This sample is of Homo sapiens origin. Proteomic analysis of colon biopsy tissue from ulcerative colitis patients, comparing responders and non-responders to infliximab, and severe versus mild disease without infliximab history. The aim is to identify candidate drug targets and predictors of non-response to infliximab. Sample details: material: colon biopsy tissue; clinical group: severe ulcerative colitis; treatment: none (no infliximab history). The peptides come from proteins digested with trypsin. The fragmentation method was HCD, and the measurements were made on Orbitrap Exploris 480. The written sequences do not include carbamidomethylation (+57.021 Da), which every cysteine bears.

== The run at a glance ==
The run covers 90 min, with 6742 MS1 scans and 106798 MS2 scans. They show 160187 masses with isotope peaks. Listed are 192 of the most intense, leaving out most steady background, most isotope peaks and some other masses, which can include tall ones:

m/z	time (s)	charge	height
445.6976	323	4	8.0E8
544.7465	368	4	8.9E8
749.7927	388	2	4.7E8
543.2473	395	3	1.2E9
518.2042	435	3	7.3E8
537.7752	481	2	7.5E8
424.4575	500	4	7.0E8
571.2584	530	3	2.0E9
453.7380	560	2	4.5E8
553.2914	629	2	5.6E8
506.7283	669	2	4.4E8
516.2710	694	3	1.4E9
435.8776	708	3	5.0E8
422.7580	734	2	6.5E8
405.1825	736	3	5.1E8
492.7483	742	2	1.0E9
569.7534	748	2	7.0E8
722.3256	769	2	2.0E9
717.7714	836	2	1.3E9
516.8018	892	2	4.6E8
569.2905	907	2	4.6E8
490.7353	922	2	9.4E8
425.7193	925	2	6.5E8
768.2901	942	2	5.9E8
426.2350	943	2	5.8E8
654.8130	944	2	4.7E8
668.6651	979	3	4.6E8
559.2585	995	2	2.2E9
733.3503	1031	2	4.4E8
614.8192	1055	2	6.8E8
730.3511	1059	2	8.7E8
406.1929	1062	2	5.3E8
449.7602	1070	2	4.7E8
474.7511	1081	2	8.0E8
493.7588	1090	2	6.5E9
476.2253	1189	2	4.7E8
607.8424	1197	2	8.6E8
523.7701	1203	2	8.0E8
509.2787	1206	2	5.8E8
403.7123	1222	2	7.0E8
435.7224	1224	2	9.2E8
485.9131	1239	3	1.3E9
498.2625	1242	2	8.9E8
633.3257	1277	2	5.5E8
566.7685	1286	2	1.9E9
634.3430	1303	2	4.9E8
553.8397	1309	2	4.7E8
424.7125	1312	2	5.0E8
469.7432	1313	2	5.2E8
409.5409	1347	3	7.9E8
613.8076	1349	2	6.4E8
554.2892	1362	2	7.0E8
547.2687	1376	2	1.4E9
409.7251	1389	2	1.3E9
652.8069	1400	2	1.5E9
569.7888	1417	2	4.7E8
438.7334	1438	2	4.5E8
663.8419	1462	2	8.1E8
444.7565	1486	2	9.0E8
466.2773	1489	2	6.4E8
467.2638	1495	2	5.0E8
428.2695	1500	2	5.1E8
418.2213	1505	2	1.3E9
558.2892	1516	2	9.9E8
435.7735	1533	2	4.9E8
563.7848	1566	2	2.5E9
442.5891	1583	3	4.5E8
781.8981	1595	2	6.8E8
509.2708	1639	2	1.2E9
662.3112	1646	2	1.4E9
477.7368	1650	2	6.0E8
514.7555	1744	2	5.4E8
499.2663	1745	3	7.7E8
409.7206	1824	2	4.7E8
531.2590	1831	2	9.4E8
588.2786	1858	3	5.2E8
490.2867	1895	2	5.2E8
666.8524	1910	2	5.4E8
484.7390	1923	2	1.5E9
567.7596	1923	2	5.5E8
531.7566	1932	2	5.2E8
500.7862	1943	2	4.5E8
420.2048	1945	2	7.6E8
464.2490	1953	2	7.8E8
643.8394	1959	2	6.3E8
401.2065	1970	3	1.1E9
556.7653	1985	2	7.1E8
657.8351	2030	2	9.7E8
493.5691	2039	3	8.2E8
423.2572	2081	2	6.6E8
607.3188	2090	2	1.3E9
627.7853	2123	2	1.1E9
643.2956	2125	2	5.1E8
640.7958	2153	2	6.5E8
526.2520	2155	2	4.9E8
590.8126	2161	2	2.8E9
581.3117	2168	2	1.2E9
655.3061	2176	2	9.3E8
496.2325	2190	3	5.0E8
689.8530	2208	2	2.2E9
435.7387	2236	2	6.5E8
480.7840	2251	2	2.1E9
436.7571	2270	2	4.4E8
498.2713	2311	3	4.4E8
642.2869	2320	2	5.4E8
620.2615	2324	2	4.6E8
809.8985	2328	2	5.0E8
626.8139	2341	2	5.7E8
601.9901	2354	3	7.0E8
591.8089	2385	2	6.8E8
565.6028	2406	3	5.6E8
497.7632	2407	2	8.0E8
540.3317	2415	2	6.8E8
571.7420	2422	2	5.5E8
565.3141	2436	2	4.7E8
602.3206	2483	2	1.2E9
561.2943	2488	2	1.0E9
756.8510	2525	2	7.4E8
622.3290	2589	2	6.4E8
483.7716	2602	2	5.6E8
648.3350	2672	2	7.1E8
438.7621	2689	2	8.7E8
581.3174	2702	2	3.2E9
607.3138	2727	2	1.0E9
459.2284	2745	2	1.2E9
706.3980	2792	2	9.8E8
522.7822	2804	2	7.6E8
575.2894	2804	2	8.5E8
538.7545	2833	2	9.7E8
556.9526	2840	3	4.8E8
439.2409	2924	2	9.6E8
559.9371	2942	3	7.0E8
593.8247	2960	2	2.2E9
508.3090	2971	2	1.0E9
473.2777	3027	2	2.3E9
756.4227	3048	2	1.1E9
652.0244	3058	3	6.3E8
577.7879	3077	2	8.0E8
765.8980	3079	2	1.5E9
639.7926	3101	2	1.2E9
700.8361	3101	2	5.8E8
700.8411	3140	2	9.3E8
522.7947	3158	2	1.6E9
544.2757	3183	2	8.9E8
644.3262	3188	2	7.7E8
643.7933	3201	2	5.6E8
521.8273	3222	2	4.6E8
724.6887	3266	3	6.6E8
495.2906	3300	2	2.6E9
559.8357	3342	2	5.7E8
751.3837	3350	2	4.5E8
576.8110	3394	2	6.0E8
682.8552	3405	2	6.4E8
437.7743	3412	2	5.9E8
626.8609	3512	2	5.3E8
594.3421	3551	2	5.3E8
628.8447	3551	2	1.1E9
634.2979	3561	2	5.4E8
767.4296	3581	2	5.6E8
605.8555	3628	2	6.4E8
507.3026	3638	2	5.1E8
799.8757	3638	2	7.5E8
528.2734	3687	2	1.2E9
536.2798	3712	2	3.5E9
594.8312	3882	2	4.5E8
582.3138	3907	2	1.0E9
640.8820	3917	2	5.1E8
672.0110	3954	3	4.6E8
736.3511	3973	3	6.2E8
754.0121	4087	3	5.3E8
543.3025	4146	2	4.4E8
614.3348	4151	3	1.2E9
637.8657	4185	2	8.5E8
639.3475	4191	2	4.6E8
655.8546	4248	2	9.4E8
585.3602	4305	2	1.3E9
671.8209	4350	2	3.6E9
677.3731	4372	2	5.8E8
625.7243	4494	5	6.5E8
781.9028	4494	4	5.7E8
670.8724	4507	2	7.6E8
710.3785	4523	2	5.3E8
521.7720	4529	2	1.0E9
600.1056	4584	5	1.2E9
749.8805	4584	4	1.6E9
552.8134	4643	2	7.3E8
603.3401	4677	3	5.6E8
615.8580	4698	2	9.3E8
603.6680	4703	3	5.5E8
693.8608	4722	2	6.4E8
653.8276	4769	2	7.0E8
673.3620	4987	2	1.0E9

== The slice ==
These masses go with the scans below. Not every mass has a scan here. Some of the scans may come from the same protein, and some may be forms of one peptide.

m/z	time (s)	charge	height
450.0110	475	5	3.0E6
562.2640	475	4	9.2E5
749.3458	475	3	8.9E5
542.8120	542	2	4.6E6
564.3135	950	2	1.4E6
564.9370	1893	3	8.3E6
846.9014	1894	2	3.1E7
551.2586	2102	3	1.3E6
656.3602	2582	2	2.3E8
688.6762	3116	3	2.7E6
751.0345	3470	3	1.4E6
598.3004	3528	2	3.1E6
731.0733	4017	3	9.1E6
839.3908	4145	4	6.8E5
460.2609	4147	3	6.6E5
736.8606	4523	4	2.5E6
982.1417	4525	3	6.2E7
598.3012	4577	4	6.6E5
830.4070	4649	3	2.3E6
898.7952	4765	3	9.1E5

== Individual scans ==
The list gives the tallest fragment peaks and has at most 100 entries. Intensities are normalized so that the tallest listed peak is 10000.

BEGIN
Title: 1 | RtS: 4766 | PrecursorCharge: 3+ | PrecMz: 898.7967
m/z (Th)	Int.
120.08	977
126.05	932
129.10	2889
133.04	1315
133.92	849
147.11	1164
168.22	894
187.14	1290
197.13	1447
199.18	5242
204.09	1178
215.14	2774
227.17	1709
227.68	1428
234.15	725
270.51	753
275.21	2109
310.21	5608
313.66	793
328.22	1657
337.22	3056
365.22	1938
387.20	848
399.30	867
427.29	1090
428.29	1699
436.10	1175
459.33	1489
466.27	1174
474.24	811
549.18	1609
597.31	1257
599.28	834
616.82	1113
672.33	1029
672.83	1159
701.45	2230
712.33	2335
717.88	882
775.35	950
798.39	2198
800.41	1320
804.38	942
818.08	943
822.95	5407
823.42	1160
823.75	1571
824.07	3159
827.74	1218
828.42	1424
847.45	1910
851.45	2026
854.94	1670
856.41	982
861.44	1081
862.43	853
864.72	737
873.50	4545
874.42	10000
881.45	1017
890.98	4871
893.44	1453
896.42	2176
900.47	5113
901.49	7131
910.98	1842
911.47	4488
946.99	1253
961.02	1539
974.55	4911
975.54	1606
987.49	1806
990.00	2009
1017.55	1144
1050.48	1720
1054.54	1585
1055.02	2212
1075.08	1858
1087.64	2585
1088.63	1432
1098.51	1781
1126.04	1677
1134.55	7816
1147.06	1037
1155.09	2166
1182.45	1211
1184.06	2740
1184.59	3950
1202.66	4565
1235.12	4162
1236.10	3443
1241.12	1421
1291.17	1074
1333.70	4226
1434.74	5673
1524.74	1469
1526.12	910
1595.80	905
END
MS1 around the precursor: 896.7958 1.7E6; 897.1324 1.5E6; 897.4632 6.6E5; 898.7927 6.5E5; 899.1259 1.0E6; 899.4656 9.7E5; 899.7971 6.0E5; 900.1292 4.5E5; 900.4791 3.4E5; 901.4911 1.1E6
Call: no peptide assigned

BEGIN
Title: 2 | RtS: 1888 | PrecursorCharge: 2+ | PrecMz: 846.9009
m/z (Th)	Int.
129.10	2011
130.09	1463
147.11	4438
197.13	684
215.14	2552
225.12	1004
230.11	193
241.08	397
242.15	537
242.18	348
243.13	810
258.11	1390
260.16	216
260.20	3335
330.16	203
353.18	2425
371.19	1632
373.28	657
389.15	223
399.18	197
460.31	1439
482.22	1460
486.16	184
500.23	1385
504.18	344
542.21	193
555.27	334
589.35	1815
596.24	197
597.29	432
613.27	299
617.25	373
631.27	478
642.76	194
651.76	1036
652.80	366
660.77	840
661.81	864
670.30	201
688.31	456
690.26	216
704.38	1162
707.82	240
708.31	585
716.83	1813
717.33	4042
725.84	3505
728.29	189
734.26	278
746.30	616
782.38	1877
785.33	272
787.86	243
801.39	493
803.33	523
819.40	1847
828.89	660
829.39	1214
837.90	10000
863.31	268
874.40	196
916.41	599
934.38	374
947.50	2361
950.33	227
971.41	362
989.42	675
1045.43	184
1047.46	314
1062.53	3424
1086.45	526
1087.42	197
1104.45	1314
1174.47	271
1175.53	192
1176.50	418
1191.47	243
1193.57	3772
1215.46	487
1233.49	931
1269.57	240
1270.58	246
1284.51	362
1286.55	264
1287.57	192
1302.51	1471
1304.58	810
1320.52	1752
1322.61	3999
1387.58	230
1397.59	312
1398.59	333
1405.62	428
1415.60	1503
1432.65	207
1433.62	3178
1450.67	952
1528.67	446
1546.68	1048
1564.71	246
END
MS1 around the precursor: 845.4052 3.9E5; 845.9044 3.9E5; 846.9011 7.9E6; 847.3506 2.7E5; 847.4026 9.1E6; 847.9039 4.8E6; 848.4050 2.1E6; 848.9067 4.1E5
Call: ELQEMDKDDESLIK
Est. probability: 99%
From: Rho GDP-dissociation inhibitor 2 (ARHGDIB, P52566)
Peak annotations: {"y(1)": 147.11, "y(2)": 260.20, "y(3)": 373.28, "y(4)": 460.31, "y(5)": 589.35, "y(6)": 704.38, "y(7)": 819.40, "y(8)": 947.50, "y(9)": 1062.53, "y(10)": 1193.57, "y(10)(2+)": 597.29, "y(11)": 1322.61, "y(11)(2+)": 661.81, "y(12)": 1450.67, "y(12)(2+)": 725.84, "y(13)(2+)": 782.38, "b(2)": 243.13, "b(3)": 371.19, "b(4)": 500.23, "b(5)": 631.27, "b(6)": 746.30, "b(7)": 874.40, "b(8)": 989.42, "b(9)": 1104.45, "b(10)": 1233.49, "b(10)(2+)": 617.25, "b(11)": 1320.52, "b(11)(2+)": 660.77, "b(12)": 1433.62, "b(13)": 1546.68, "y(1)-18": 129.10, "y(1)-17": 130.09, "y(2)-18": 242.18, "y(7)-18": 801.39, "y(12)-18": 1432.65, "y(12)-18(2+)": 716.83, "y(12)-17(2+)": 717.33, "b(2)-18": 225.12, "b(3)-18": 353.18, "b(4)-18": 482.22, "b(5)-18": 613.27, "b(6)-18": 728.29, "b(8)-18": 971.41, "b(9)-17": 1087.42, "b(11)-18": 1302.51, "b(11)-18(2+)": 651.76, "b(12)-18": 1415.60, "b(13)-18": 1528.67, "a(2)": 215.14, "a(12)": 1405.62, "precursor-18(2+)": 837.90, "int QE-28": 230.11, "int LQ": 242.15, "int QE": 258.11, "int ESL": 330.16, "int QEM": 389.15, "int QEMD": 504.18}

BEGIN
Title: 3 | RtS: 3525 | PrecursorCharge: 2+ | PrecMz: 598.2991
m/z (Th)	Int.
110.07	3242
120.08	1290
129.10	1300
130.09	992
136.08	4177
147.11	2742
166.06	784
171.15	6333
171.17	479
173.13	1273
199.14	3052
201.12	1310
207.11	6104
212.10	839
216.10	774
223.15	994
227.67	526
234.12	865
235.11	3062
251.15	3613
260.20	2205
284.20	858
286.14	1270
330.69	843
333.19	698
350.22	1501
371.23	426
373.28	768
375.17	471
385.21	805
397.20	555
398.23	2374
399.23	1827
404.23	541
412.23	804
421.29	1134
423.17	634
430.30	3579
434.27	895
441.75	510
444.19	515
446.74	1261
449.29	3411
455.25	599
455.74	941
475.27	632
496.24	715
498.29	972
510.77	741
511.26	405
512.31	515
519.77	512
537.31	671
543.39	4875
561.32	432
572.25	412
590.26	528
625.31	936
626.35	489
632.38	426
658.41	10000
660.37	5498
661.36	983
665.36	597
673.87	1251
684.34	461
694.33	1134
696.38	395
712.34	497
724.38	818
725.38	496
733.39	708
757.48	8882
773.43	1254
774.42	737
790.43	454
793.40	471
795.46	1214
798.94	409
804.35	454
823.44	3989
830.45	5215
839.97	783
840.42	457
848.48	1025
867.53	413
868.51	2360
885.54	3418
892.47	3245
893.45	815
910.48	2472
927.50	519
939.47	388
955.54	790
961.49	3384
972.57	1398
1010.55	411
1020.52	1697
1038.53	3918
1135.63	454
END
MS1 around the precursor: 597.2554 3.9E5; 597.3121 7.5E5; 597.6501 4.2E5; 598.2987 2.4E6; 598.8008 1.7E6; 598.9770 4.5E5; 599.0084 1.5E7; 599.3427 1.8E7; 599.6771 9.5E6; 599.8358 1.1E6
Call: SFMGLGQAAWK
Est. probability: 95%
From: Fumarylacetoacetase (FAH, P16930)
Peak annotations: {"y(1)": 147.11, "y(2)": 333.19, "y(3)": 404.23, "y(4)": 475.27, "y(7)": 773.43, "y(8)": 830.45, "y(9)": 961.49, "b(2)": 235.11, "b(4)": 423.17, "y(1)-18": 129.10, "y(1)-17": 130.09, "a(2)": 207.11, "immonium F": 120.08}

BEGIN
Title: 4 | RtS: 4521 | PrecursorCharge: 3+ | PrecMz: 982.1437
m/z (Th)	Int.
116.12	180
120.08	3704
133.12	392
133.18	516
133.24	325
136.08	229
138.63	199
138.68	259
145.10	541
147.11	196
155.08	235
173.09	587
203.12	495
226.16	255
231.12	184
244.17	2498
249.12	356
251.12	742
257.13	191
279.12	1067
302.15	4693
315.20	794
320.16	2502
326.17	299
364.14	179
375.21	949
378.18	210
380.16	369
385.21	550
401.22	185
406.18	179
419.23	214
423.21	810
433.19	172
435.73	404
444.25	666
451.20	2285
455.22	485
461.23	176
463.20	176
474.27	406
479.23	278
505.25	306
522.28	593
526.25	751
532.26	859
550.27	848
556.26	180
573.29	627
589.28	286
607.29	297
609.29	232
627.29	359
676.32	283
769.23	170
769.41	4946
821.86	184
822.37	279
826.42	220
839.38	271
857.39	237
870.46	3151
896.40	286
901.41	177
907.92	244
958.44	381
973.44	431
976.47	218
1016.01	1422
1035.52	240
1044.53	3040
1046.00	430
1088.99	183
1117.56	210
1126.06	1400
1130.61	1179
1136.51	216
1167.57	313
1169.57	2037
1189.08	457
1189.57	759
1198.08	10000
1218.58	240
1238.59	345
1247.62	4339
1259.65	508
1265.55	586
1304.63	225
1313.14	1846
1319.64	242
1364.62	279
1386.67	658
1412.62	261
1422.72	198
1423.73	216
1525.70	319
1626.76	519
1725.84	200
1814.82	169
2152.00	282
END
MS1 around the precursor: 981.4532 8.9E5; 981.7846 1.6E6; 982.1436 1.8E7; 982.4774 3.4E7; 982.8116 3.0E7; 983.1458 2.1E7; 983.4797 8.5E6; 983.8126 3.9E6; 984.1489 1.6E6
Call: ATFMVGSYGPRPEEYEFLTPVEEAPK
Est. probability: 99%
From: Rho GDP-dissociation inhibitor 2 (ARHGDIB, P52566)
Peak annotations: {"y(1)": 147.11, "y(2)": 244.17, "y(3)": 315.20, "y(4)": 444.25, "y(5)": 573.29, "y(7)": 769.41, "y(7)(2+)": 385.21, "y(8)": 870.46, "y(8)(2+)": 435.73, "y(10)": 1130.61, "y(11)": 1259.65, "y(12)": 1422.72, "y(17)(2+)": 1016.01, "y(18)(2+)": 1044.53, "y(19)(2+)": 1126.06, "y(20)(2+)": 1169.57, "y(21)(2+)": 1198.08, "y(22)(2+)": 1247.62, "y(23)(2+)": 1313.14, "y(24)(2+)": 1386.67, "b(2)": 173.09, "b(3)": 320.16, "b(4)": 451.20, "b(5)": 550.27, "b(6)": 607.29, "b(8)": 857.39, "b(11)": 1167.57, "b(16)": 1814.82, "b(16)(2+)": 907.92, "y(2)-18": 226.16, "y(5)-17": 556.26, "y(18)-18(2+)": 1035.52, "y(21)-18(2+)": 1189.08, "y(21)-17(2+)": 1189.57, "y(23)-17(2+)": 1304.63, "b(2)-18": 155.08, "b(3)-18": 302.15, "b(4)-18": 433.19, "b(5)-18": 532.26, "b(6)-18": 589.28, "b(7)-18": 676.32, "b(8)-18": 839.38, "b(9)-18": 896.40, "a(2)": 145.10, "a(4)": 423.21, "a(5)": 522.28, "precursor-17(3+)": 976.47, "int MV-28": 203.12, "int MV": 231.12, "int TF": 249.12, "int FM-28": 251.12, "int FM": 279.12, "int PVE": 326.17, "int FMV": 378.18, "int TFM": 380.16, "int TFMV": 479.23, "int PVEEA": 526.25, "immonium F": 120.08, "immonium Y": 136.08, "y(12) iso1": 1423.73}

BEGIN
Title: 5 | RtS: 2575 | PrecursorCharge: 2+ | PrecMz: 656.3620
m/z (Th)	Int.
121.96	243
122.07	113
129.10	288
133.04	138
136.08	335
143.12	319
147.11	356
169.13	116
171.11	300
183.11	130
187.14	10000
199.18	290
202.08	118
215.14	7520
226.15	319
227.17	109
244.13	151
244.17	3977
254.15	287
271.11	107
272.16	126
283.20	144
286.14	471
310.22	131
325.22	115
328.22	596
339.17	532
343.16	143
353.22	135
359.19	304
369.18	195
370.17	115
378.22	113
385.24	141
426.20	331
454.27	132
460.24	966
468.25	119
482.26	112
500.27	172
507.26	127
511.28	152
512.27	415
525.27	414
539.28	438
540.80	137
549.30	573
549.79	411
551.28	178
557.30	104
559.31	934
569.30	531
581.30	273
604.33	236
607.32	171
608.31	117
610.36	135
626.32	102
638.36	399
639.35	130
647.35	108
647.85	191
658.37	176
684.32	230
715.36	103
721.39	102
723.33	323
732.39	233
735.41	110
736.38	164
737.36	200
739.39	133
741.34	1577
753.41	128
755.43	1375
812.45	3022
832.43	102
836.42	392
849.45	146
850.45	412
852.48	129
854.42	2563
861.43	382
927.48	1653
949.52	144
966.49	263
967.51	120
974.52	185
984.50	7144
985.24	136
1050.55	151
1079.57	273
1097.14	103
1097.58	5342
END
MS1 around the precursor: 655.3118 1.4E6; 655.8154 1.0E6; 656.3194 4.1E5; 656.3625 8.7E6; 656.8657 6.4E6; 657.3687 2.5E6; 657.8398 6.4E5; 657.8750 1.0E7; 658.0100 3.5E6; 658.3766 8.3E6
Call: TLLGDGPVVTDPK
Est. probability: 99%
From: Rho GDP-dissociation inhibitor 2 (ARHGDIB, P52566)
Peak annotations: {"y(1)": 147.11, "y(2)": 244.17, "y(3)": 359.19, "y(4)": 460.24, "y(5)": 559.31, "y(6)": 658.37, "y(7)": 755.43, "y(7)(2+)": 378.22, "y(8)": 812.45, "y(9)": 927.48, "y(10)": 984.50, "y(11)": 1097.58, "y(11)(2+)": 549.30, "b(2)": 215.14, "b(3)": 328.22, "b(4)": 385.24, "b(5)": 500.27, "b(6)": 557.30, "b(8)": 753.41, "b(9)": 852.48, "y(1)-18": 129.10, "y(2)-18": 226.15, "y(10)-18": 966.49, "y(11)-18": 1079.57, "b(3)-18": 310.22, "b(5)-18": 482.26, "b(6)-18": 539.28, "b(8)-18": 735.41, "b(11)-18": 1050.55, "a(2)": 187.14, "precursor-18(2+)": 647.35, "precursor-17(2+)": 647.85, "int LG-28": 143.12, "int LG": 171.11, "int LL-28": 199.18, "int LL": 227.17, "int GPV": 254.15, "int LGD": 286.14, "int LGDG": 343.16, "int GPVV": 353.22, "int DGPV": 369.18, "int PVVTD": 512.27}

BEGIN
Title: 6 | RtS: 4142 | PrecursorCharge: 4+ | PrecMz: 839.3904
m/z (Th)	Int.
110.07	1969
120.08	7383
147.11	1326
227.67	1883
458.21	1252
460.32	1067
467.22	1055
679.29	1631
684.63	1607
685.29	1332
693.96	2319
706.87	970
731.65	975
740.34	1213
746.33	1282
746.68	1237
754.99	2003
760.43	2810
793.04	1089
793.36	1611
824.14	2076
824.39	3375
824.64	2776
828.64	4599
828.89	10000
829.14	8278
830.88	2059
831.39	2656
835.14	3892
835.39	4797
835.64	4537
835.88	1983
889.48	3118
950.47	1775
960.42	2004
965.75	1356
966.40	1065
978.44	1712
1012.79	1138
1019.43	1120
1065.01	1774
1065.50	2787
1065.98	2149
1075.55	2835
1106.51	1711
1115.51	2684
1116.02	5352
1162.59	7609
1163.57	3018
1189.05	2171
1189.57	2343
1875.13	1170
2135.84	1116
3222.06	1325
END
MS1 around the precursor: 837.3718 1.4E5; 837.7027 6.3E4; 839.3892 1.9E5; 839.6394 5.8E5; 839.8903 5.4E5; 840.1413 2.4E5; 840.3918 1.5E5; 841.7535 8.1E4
Call: GTYHNK[Carbamyl]SFFTDDDKQDHLSWEWNLSIK
Est. probability: 40%
From: Rho GDP-dissociation inhibitor 2 (ARHGDIB, P52566), if the peptide is right
Peak annotations: {"y(1)": 147.11, "y(4)": 460.32, "y(6)": 760.43, "y(7)": 889.48, "y(8)": 1075.55, "y(9)": 1162.59, "y(11)(2+)": 706.87, "y(17)(2+)": 1065.01, "y(18)(2+)": 1115.51, "y(19)(2+)": 1189.05, "y(19)(3+)": 793.04, "b(7)": 831.39, "b(8)": 978.44, "b(17)(3+)": 693.96, "b(18)(3+)": 731.65, "b(23)(3+)": 965.75, "y(18)-18(2+)": 1106.51, "b(8)-18": 960.42, "precursor-17(4+)": 835.14, "immonium H": 110.07, "immonium F": 120.08, "precursor-17(4+) iso1": 835.39, "precursor-17(4+) iso2": 835.64, "y(18)(2+) iso1": 1116.02}

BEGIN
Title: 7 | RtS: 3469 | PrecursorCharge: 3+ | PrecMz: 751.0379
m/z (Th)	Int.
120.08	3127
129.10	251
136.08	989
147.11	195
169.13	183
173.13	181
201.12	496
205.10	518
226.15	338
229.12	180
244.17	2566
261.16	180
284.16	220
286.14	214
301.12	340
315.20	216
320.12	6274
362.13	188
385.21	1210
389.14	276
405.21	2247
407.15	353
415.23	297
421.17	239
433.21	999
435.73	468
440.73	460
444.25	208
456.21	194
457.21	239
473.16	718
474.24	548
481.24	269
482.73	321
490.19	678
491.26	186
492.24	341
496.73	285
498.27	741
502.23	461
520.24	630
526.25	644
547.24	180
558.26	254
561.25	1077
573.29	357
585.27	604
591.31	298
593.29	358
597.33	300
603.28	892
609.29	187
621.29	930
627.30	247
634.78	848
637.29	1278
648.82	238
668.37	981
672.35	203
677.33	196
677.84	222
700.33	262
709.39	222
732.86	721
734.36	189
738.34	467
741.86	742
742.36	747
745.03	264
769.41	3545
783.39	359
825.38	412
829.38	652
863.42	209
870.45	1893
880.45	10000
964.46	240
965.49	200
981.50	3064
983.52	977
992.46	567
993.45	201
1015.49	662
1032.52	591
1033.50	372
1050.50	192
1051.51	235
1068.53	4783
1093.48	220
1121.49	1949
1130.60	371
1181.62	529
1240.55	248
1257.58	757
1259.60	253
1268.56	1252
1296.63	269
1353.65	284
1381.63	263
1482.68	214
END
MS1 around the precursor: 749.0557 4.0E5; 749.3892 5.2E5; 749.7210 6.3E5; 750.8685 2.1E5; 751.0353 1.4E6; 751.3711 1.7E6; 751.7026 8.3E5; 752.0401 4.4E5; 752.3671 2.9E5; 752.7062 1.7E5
Against scan 4, the neutral mass is about 693.32 Da lighter. Recurring here: scan 4's y(3), y(4), y(5), y(7), y(7)(2+), y(8), y(8)(2+) and y(10). Moved by the same mass, divided by the ion's charge: scan 4's b(16) to 1121.49 (b(9) here), b(16)(2+) to 561.25 (b(9)(2+) here).
Call: YGPRPEEYEFLTPVEEAPK
Est. probability: 99%
From: Rho GDP-dissociation inhibitor 2 (ARHGDIB, P52566)
Peak annotations: {"y(1)": 147.11, "y(2)": 244.17, "y(3)": 315.20, "y(4)": 444.25, "y(5)": 573.29, "y(6)": 672.35, "y(7)": 769.41, "y(7)(2+)": 385.21, "y(8)": 870.45, "y(8)(2+)": 435.73, "y(9)": 983.52, "y(10)": 1130.60, "b(4)": 474.24, "b(6)": 700.33, "b(7)": 829.38, "b(8)": 992.46, "b(8)(2+)": 496.73, "b(9)": 1121.49, "b(9)(2+)": 561.25, "b(10)": 1268.56, "b(10)(2+)": 634.78, "b(11)": 1381.63, "b(12)": 1482.68, "b(12)(2+)": 741.86, "y(1)-18": 129.10, "y(2)-18": 226.15, "a(11)": 1353.65, "precursor-18(3+)": 745.03, "int PVEEA": 526.25, "int PRPEE": 609.29, "immonium F": 120.08, "immonium Y": 136.08, "b(12)(2+) iso1": 742.36}

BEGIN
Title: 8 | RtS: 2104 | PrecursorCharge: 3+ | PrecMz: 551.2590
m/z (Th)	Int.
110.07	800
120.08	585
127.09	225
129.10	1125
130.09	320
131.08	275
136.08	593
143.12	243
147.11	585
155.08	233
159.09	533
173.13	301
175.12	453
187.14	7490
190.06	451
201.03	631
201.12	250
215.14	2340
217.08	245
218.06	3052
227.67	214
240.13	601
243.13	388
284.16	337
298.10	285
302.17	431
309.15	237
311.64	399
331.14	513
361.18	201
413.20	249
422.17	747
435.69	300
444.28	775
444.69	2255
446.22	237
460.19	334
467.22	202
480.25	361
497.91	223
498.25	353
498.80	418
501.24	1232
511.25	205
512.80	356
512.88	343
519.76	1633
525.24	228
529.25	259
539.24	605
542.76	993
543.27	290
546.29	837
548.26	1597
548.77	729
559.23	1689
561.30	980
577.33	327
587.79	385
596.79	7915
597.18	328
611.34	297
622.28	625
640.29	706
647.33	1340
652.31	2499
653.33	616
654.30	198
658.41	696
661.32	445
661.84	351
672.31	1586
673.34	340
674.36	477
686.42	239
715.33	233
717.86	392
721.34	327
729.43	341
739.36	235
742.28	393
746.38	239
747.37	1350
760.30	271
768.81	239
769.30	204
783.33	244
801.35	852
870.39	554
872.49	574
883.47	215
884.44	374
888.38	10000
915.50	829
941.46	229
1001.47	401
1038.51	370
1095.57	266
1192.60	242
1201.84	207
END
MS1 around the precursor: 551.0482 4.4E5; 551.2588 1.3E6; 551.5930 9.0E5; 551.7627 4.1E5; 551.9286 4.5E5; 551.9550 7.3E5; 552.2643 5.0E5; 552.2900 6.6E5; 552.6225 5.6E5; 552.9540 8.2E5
Call: GCIEPGPGHWGELSR
Est. probability: 99%
From: Coiled-coil domain-containing protein 97 (CCDC97, Q96F63)
Peak annotations: {"y(1)": 175.12, "y(5)": 561.30, "y(6)": 747.37, "y(7)": 884.44, "y(8)": 941.46, "y(9)": 1038.51, "y(9)(2+)": 519.76, "y(10)(2+)": 548.26, "y(11)": 1192.60, "y(11)(2+)": 596.79, "y(12)(2+)": 661.32, "y(13)(2+)": 717.86, "b(2)": 218.06, "b(3)": 331.14, "b(4)": 460.19, "y(9)-17(2+)": 511.25, "y(11)-18(2+)": 587.79, "y(12)-18(2+)": 652.31, "a(2)": 190.06, "int PGPGH": 446.22, "immonium H": 110.07, "immonium W": 159.09}

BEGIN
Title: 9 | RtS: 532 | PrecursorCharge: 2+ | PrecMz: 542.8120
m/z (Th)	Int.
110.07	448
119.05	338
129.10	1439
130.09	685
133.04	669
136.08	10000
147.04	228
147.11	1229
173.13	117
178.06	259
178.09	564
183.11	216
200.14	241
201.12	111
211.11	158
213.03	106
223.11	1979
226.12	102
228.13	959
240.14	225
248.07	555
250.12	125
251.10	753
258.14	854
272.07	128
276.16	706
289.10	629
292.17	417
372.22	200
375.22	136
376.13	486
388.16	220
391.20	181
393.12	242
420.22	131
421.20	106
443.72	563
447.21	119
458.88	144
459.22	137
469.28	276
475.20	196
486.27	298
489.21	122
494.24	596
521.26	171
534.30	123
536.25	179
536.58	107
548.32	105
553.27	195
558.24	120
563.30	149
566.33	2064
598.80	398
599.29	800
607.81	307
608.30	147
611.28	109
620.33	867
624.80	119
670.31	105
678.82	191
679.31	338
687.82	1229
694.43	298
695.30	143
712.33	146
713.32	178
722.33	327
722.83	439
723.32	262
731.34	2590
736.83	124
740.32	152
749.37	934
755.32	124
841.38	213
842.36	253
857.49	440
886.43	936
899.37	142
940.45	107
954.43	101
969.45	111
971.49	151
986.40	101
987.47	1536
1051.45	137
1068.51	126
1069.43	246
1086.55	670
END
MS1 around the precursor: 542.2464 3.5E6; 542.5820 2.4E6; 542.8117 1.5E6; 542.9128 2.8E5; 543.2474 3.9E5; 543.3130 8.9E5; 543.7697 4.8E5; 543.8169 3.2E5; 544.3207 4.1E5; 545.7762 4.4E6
Call: LNYKPPPQK
Est. probability: 99%
From: Rho GDP-dissociation inhibitor 2 (ARHGDIB, P52566)
Peak annotations: {"y(1)": 147.11, "y(3)": 372.22, "y(4)": 469.28, "y(5)": 566.33, "y(7)": 857.49, "y(8)(2+)": 486.27, "b(2)": 228.13, "b(3)": 391.20, "y(1)-18": 129.10, "y(1)-17": 130.09, "y(2)-17": 258.14, "b(2)-17": 211.11, "a(2)": 200.14, "precursor-17(2+)": 534.30, "int PPP": 292.17, "int PPPQ": 420.22, "immonium Y": 136.08}

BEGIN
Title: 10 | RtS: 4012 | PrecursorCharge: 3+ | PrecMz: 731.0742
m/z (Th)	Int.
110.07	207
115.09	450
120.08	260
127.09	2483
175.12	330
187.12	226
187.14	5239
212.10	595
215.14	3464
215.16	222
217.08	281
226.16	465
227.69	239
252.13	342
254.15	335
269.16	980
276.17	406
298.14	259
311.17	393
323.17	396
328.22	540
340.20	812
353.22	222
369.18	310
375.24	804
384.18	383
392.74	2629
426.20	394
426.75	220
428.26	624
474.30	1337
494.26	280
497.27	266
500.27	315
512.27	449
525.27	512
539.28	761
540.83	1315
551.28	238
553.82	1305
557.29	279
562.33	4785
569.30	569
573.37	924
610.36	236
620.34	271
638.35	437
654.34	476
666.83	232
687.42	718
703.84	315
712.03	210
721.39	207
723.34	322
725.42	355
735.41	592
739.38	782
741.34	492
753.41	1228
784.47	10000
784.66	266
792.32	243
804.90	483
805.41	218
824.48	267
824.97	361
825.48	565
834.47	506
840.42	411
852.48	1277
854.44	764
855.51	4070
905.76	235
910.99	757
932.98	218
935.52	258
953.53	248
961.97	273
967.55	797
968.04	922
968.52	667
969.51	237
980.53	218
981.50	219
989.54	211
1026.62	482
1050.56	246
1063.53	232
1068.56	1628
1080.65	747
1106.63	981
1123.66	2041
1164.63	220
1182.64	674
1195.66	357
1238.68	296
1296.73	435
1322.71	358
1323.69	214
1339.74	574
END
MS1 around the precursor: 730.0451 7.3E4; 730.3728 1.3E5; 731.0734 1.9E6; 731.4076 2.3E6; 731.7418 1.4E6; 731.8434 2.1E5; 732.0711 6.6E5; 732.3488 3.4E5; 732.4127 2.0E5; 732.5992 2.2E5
Relative to scan 5, the neutral mass is about 879.49 Da heavier. Shared peaks include scan 5's b(2), b(3), b(5), b(6), b(8) and b(9). Moved by the same mass: that scan's y(1) to 1026.62 (y(9) here), y(2) to 1123.66 (y(10) here), y(3) to 1238.68 (y(11) here), y(4) to 1339.74 (y(12) here).
Call: TLLGDGPVVTDPK[Carbamyl]APNVVVTR
Est. probability: 90%
From: Rho GDP-dissociation inhibitor 2 (ARHGDIB, P52566)
Peak annotations: {"y(1)": 175.12, "y(2)": 276.17, "y(3)": 375.24, "y(4)": 474.30, "y(5)": 573.37, "y(6)": 687.42, "y(7)": 784.47, "y(7)(2+)": 392.74, "y(8)": 855.51, "y(8)(2+)": 428.26, "y(9)": 1026.62, "y(10)": 1123.66, "y(10)(2+)": 562.33, "y(11)": 1238.68, "y(12)": 1339.74, "b(2)": 215.14, "b(3)": 328.22, "b(5)": 500.27, "b(6)": 557.29, "b(7)": 654.34, "b(8)": 753.41, "b(9)": 852.48, "b(10)": 953.53, "b(11)": 1068.56, "y(10)-17": 1106.63, "y(10)-17(2+)": 553.82, "y(12)-17": 1322.71, "y(19)-17(2+)": 980.53, "b(6)-18": 539.28, "b(8)-18": 735.41, "b(9)-18": 834.47, "b(10)-18": 935.52, "b(11)-18": 1050.56, "a(2)": 187.14, "a(8)": 725.42, "int PN": 212.10, "int TD": 217.08, "int GPV": 254.15, "int PK[Carbamyl]": 269.16, "int PNV": 311.17, "int PK[Carbamyl]A": 340.20, "int GPVV": 353.22, "int DGPV": 369.18, "int DPK[Carbamyl]": 384.18, "int PVVTD": 512.27}

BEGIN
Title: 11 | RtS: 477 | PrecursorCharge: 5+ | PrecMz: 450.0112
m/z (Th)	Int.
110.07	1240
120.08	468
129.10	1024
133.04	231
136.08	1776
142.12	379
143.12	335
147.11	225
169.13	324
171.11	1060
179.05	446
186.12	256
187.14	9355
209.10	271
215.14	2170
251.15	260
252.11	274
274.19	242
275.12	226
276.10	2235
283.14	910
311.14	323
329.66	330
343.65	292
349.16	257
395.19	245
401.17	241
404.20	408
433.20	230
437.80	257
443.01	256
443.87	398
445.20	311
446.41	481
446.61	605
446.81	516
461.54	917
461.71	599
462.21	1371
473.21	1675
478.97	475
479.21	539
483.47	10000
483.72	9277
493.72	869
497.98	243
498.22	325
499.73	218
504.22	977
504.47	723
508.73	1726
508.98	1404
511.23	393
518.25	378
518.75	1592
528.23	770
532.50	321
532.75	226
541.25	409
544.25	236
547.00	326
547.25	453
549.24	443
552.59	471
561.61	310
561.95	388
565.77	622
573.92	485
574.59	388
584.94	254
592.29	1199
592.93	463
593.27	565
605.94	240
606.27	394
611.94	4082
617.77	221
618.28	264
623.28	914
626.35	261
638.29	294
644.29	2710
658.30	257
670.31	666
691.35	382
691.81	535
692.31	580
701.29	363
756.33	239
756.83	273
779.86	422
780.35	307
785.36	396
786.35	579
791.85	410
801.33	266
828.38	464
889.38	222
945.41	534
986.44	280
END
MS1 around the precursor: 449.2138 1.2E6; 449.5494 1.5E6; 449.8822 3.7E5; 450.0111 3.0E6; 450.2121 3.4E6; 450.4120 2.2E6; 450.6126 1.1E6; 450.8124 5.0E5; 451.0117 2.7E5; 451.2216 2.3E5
Call: TLTPGGHAEHDGKPFCHKPC
Est. probability: 99%
From: Cysteine-rich protein 2 (CRIP2, P52943)
Peak annotations: {"y(1)": 179.05, "y(2)": 276.10, "y(3)": 404.20, "y(4)": 541.25, "y(5)": 701.29, "y(7)": 945.41, "y(7)(2+)": 473.21, "y(9)(2+)": 565.77, "y(10)(2+)": 623.28, "y(11)(2+)": 691.81, "y(11)(3+)": 461.54, "y(12)(2+)": 756.33, "y(13)(2+)": 791.85, "y(13)(3+)": 528.23, "y(14)(3+)": 573.92, "y(15)(3+)": 592.93, "y(16)(3+)": 611.94, "y(17)(3+)": 644.29, "b(2)": 215.14, "a(2)": 187.14, "precursor-18(5+)": 446.41, "precursor-17(5+)": 446.61, "int GGH": 252.11, "int PGGH": 349.16, "int PGGHAE": 549.24, "immonium H": 110.07, "immonium F": 120.08, "immonium C(cam)": 133.04, "precursor-17(5+) iso1": 446.81, "y(15)(3+) iso1": 593.27, "y(11)(2+) iso1": 692.31}

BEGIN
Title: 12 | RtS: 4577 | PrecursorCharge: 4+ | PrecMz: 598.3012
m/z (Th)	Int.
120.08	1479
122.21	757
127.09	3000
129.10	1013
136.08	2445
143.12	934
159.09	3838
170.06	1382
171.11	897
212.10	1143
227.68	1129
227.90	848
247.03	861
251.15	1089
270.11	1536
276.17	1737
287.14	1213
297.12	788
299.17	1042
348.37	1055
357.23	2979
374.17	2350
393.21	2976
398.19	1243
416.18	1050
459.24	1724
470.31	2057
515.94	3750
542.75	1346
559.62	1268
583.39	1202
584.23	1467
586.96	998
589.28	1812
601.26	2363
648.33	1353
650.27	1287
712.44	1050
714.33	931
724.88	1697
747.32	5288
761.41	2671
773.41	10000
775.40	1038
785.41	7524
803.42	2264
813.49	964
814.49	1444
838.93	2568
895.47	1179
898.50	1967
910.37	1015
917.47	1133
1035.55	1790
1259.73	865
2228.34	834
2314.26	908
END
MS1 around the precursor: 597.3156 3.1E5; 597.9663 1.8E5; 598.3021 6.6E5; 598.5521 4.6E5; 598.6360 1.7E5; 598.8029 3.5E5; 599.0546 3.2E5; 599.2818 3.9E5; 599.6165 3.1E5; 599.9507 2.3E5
Call: DK[Carbamyl]ENALMPNWLHLPVGYHGR
Est. probability: 85%
From: Fumarylacetoacetase (FAH, P16930)
Peak annotations: {"y(5)": 589.28, "y(7)": 785.41, "y(7)(2+)": 393.21, "y(8)": 898.50, "y(9)": 1035.55, "y(12)(2+)": 724.88, "y(13)(2+)": 773.41, "y(13)(3+)": 515.94, "y(14)(2+)": 838.93, "y(14)(3+)": 559.62, "y(15)(2+)": 895.47, "b(2)": 287.14, "b(3)": 416.18, "b(5)": 601.26, "b(6)": 714.33, "b(2)-17": 270.11, "b(5)-17": 584.23, "int PN": 212.10, "int LH": 251.15, "int NAL": 299.17, "int PNW": 398.19, "int PNWLH": 648.33, "int PNWLHL": 761.41, "immonium Y": 136.08, "immonium W": 159.09}

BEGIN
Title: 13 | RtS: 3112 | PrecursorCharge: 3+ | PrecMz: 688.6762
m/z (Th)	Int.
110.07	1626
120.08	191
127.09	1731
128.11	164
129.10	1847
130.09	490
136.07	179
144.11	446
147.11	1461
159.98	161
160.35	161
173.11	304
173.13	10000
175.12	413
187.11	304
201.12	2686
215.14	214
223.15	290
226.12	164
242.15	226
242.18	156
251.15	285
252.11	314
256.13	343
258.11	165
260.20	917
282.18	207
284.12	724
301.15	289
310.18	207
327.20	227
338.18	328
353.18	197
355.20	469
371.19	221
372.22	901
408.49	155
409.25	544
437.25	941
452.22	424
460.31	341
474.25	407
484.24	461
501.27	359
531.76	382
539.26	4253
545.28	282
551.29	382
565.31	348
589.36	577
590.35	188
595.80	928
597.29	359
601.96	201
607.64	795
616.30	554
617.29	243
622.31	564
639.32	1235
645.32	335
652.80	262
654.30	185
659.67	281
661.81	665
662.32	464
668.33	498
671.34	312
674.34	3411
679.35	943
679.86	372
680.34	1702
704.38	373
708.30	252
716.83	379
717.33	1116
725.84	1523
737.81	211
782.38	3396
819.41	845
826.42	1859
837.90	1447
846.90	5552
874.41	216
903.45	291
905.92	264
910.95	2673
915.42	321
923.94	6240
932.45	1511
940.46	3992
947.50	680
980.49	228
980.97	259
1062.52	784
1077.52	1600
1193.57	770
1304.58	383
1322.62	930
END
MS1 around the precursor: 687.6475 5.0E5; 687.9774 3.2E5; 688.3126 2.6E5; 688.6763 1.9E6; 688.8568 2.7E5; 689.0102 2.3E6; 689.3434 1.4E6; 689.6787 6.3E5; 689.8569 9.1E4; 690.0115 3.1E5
Against scan 2, this peptide measures about 371.22 Da heavier. Recurring here: that scan's y(8), y(9), y(10), y(10)(2+), y(11), y(11)(2+), y(12)(2+) and y(13)(2+).
Call: SLK[Carbamyl]ELQEMDKDDESLIK
Est. probability: 90%
From: Rho GDP-dissociation inhibitor 2 (ARHGDIB, P52566)
Peak annotations: {"y(1)": 147.11, "y(2)": 260.20, "y(4)": 460.31, "y(5)": 589.36, "y(6)": 704.38, "y(7)": 819.41, "y(8)": 947.50, "y(8)(2+)": 474.25, "y(9)": 1062.52, "y(9)(2+)": 531.76, "y(10)": 1193.57, "y(10)(2+)": 597.29, "y(11)": 1322.62, "y(11)(2+)": 661.81, "y(12)(2+)": 725.84, "y(13)(2+)": 782.38, "y(14)(2+)": 846.90, "y(15)(2+)": 932.45, "y(16)(3+)": 659.67, "b(2)": 201.12, "b(3)": 372.22, "b(4)": 501.27, "y(1)-18": 129.10, "y(1)-17": 130.09, "y(2)-18": 242.18, "y(11)-18(2+)": 652.80, "y(12)-18(2+)": 716.83, "y(12)-17(2+)": 717.33, "y(14)-18(2+)": 837.90, "y(15)-17(2+)": 923.94, "b(3)-17": 355.20, "b(4)-17": 484.24, "a(2)": 173.13, "int LQ": 242.15, "int QE": 258.11, "int K[Carbamyl]E": 301.15, "int ELQ": 371.19}

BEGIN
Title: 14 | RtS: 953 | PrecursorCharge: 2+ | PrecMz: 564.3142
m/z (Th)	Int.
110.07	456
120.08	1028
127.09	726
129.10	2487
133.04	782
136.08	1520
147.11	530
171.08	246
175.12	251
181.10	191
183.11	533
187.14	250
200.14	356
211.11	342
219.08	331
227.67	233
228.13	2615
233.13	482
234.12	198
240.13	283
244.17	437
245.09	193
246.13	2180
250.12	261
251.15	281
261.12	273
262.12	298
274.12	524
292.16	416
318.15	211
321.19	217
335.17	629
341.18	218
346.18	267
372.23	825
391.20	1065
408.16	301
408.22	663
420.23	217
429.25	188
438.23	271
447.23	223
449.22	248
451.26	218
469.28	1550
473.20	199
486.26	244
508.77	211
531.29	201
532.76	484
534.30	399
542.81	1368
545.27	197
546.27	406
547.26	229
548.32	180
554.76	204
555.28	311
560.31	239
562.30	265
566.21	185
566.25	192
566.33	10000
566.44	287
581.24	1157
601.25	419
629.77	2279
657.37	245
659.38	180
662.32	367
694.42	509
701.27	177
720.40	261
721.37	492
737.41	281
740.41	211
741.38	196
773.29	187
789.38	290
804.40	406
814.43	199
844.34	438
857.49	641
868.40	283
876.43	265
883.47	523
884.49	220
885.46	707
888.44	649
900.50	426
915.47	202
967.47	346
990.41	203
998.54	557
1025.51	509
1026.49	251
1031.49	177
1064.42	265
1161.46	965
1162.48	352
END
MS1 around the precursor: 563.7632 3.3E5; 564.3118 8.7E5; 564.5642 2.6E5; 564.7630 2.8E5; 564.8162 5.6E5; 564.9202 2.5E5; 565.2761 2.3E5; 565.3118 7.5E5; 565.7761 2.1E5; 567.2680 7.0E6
Relative to scan 9, the neutral mass is about 43.00 Da heavier. Shared peaks include that scan's b(2), b(3), y(1), y(3), y(4) and y(5). Moved by the same mass: scan 9's y(7) to 900.50.
Call: LNYK[Carbamyl]PPPQK
Est. probability: 90%
From: Rho GDP-dissociation inhibitor 2 (ARHGDIB, P52566)
Peak annotations: {"y(1)": 147.11, "y(3)": 372.23, "y(4)": 469.28, "y(5)": 566.33, "y(7)": 900.50, "b(2)": 228.13, "b(3)": 391.20, "b(4)": 562.30, "y(1)-18": 129.10, "y(6)-17": 720.40, "y(7)-17": 883.47, "b(2)-17": 211.11, "b(4)-17": 545.27, "a(2)": 200.14, "int PPP": 292.16, "int PPPQ": 420.23, "int NYK[Carbamyl]": 449.22, "int NYK[Carbamyl]P": 546.27, "immonium Y": 136.08}

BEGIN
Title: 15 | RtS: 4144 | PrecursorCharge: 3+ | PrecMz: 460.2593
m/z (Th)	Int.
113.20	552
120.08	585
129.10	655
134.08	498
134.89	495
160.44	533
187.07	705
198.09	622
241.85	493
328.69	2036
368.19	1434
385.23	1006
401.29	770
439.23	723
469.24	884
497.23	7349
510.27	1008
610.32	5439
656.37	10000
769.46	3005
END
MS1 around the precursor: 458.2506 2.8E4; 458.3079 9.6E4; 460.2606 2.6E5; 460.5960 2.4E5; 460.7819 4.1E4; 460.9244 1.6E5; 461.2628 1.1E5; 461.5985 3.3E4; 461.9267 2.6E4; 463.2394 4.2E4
Call: SRLEGILRFCK
Est. probability: 60%
From: Doublesex- and mab-3-related transcription factor A1 (DMRTA1, Q5VZB9), if the peptide is right
Peak annotations: {"y(4)": 610.32, "b(6)": 656.37, "b(6)(2+)": 328.69, "b(7)": 769.46, "b(7)(2+)": 385.23, "y(1)-18": 129.10, "b(4)-17": 469.24, "int EG": 187.07, "immonium F": 120.08}

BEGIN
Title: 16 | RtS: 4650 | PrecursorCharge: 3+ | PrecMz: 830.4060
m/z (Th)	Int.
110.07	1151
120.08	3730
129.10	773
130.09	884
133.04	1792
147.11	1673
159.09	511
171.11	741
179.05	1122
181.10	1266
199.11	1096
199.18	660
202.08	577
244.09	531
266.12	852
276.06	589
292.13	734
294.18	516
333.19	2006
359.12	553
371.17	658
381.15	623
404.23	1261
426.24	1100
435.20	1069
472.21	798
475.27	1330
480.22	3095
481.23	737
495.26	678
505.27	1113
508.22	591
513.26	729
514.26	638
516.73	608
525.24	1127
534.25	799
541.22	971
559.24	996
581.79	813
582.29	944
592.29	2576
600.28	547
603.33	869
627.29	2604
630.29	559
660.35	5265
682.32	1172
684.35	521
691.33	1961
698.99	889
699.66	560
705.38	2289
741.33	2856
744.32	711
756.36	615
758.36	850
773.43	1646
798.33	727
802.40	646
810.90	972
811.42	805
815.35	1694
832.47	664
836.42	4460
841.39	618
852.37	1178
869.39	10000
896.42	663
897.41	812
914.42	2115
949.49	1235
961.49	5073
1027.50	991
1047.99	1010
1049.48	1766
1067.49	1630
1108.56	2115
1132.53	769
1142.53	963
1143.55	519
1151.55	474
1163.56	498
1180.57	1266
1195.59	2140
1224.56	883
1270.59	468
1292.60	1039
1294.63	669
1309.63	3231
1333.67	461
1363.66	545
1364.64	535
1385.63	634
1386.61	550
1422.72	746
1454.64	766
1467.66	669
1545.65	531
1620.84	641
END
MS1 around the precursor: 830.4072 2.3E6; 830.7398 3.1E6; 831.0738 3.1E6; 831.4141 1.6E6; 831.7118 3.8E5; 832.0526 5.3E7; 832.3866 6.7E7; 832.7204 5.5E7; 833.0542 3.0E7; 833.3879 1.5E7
Relative to scan 3, the neutral mass is about 1293.61 Da heavier. Shared peaks include that scan's y(1), y(2), y(3), y(4), y(7) and y(9).
Call: HQDVFNQPTLNSFMGLGQAAWK
Est. probability: 99%
From: Fumarylacetoacetase (FAH, P16930)
Peak annotations: {"y(1)": 147.11, "y(2)": 333.19, "y(3)": 404.23, "y(4)": 475.27, "y(5)": 603.33, "y(6)": 660.35, "y(7)": 773.43, "y(9)": 961.49, "y(10)": 1108.56, "y(11)": 1195.59, "y(12)": 1309.63, "y(13)": 1422.72, "b(2)": 266.12, "b(3)": 381.15, "b(4)": 480.22, "b(5)": 627.29, "b(6)": 741.33, "b(6)(2+)": 371.17, "b(7)": 869.39, "b(7)(2+)": 435.20, "b(9)": 1067.49, "b(9)(2+)": 534.25, "b(10)": 1180.57, "b(11)": 1294.63, "b(12)(2+)": 691.33, "y(1)-18": 129.10, "y(1)-17": 130.09, "y(12)-17": 1292.60, "y(15)-17(2+)": 802.40, "b(7)-17": 852.37, "b(9)-18": 1049.48, "b(9)-18(2+)": 525.24, "b(10)-18(2+)": 581.79, "b(12)-18(2+)": 682.32, "a(7)": 841.39, "int GL": 171.11, "int PT-18": 181.10, "int PT": 199.11, "int NS": 202.08, "int QD": 244.09, "immonium H": 110.07, "immonium F": 120.08, "immonium W": 159.09}

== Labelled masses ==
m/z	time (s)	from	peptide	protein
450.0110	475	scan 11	TLTPGGHAEHDGKPFCHKPC	CRIP2
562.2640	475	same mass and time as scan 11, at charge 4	TLTPGGHAEHDGKPFCHKPC	CRIP2
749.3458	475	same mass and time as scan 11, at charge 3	TLTPGGHAEHDGKPFCHKPC	CRIP2
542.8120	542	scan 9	LNYKPPPQK	ARHGDIB
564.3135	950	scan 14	LNYK[Carbamyl]PPPQK	ARHGDIB
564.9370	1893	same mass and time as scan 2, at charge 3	ELQEMDKDDESLIK	ARHGDIB
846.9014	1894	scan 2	ELQEMDKDDESLIK	ARHGDIB
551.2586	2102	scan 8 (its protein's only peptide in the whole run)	GCIEPGPGHWGELSR	CCDC97 (rests on one peptide)
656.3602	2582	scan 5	TLLGDGPVVTDPK	ARHGDIB
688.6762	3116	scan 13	SLK[Carbamyl]ELQEMDKDDESLIK	ARHGDIB
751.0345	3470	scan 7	YGPRPEEYEFLTPVEEAPK	ARHGDIB
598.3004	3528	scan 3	SFMGLGQAAWK	FAH
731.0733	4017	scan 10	TLLGDGPVVTDPK[Carbamyl]APNVVVTR	ARHGDIB
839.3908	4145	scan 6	GTYHNK[Carbamyl]SFFTDDDKQDHLSWEWNLSIK (only a guess)	ARHGDIB, if the peptide is right
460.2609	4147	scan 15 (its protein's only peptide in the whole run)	SRLEGILRFCK (uncertain)	DMRTA1, if the peptide is right (rests on one peptide)
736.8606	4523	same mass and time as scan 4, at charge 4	ATFMVGSYGPRPEEYEFLTPVEEAPK	ARHGDIB
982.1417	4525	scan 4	ATFMVGSYGPRPEEYEFLTPVEEAPK	ARHGDIB
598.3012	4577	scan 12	DK[Carbamyl]ENALMPNWLHLPVGYHGR	FAH
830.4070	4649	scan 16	HQDVFNQPTLNSFMGLGQAAWK	FAH
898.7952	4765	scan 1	not assigned	-

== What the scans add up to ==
- Scans 2, 4, 5, 7, 9, 10, 13 and 14: 7 peptides of Rho GDP-dissociation inhibitor 2 (ARHGDIB, P52566). These scans cover residues 22-47, 51-71 and 139-164 of its 201 residues. Scan 6 may belong here too.
- Scans 3, 12 and 16: 3 peptides of Fumarylacetoacetase (FAH, P16930). These scans cover residues 58-79 and 143-162 of its 419 residues.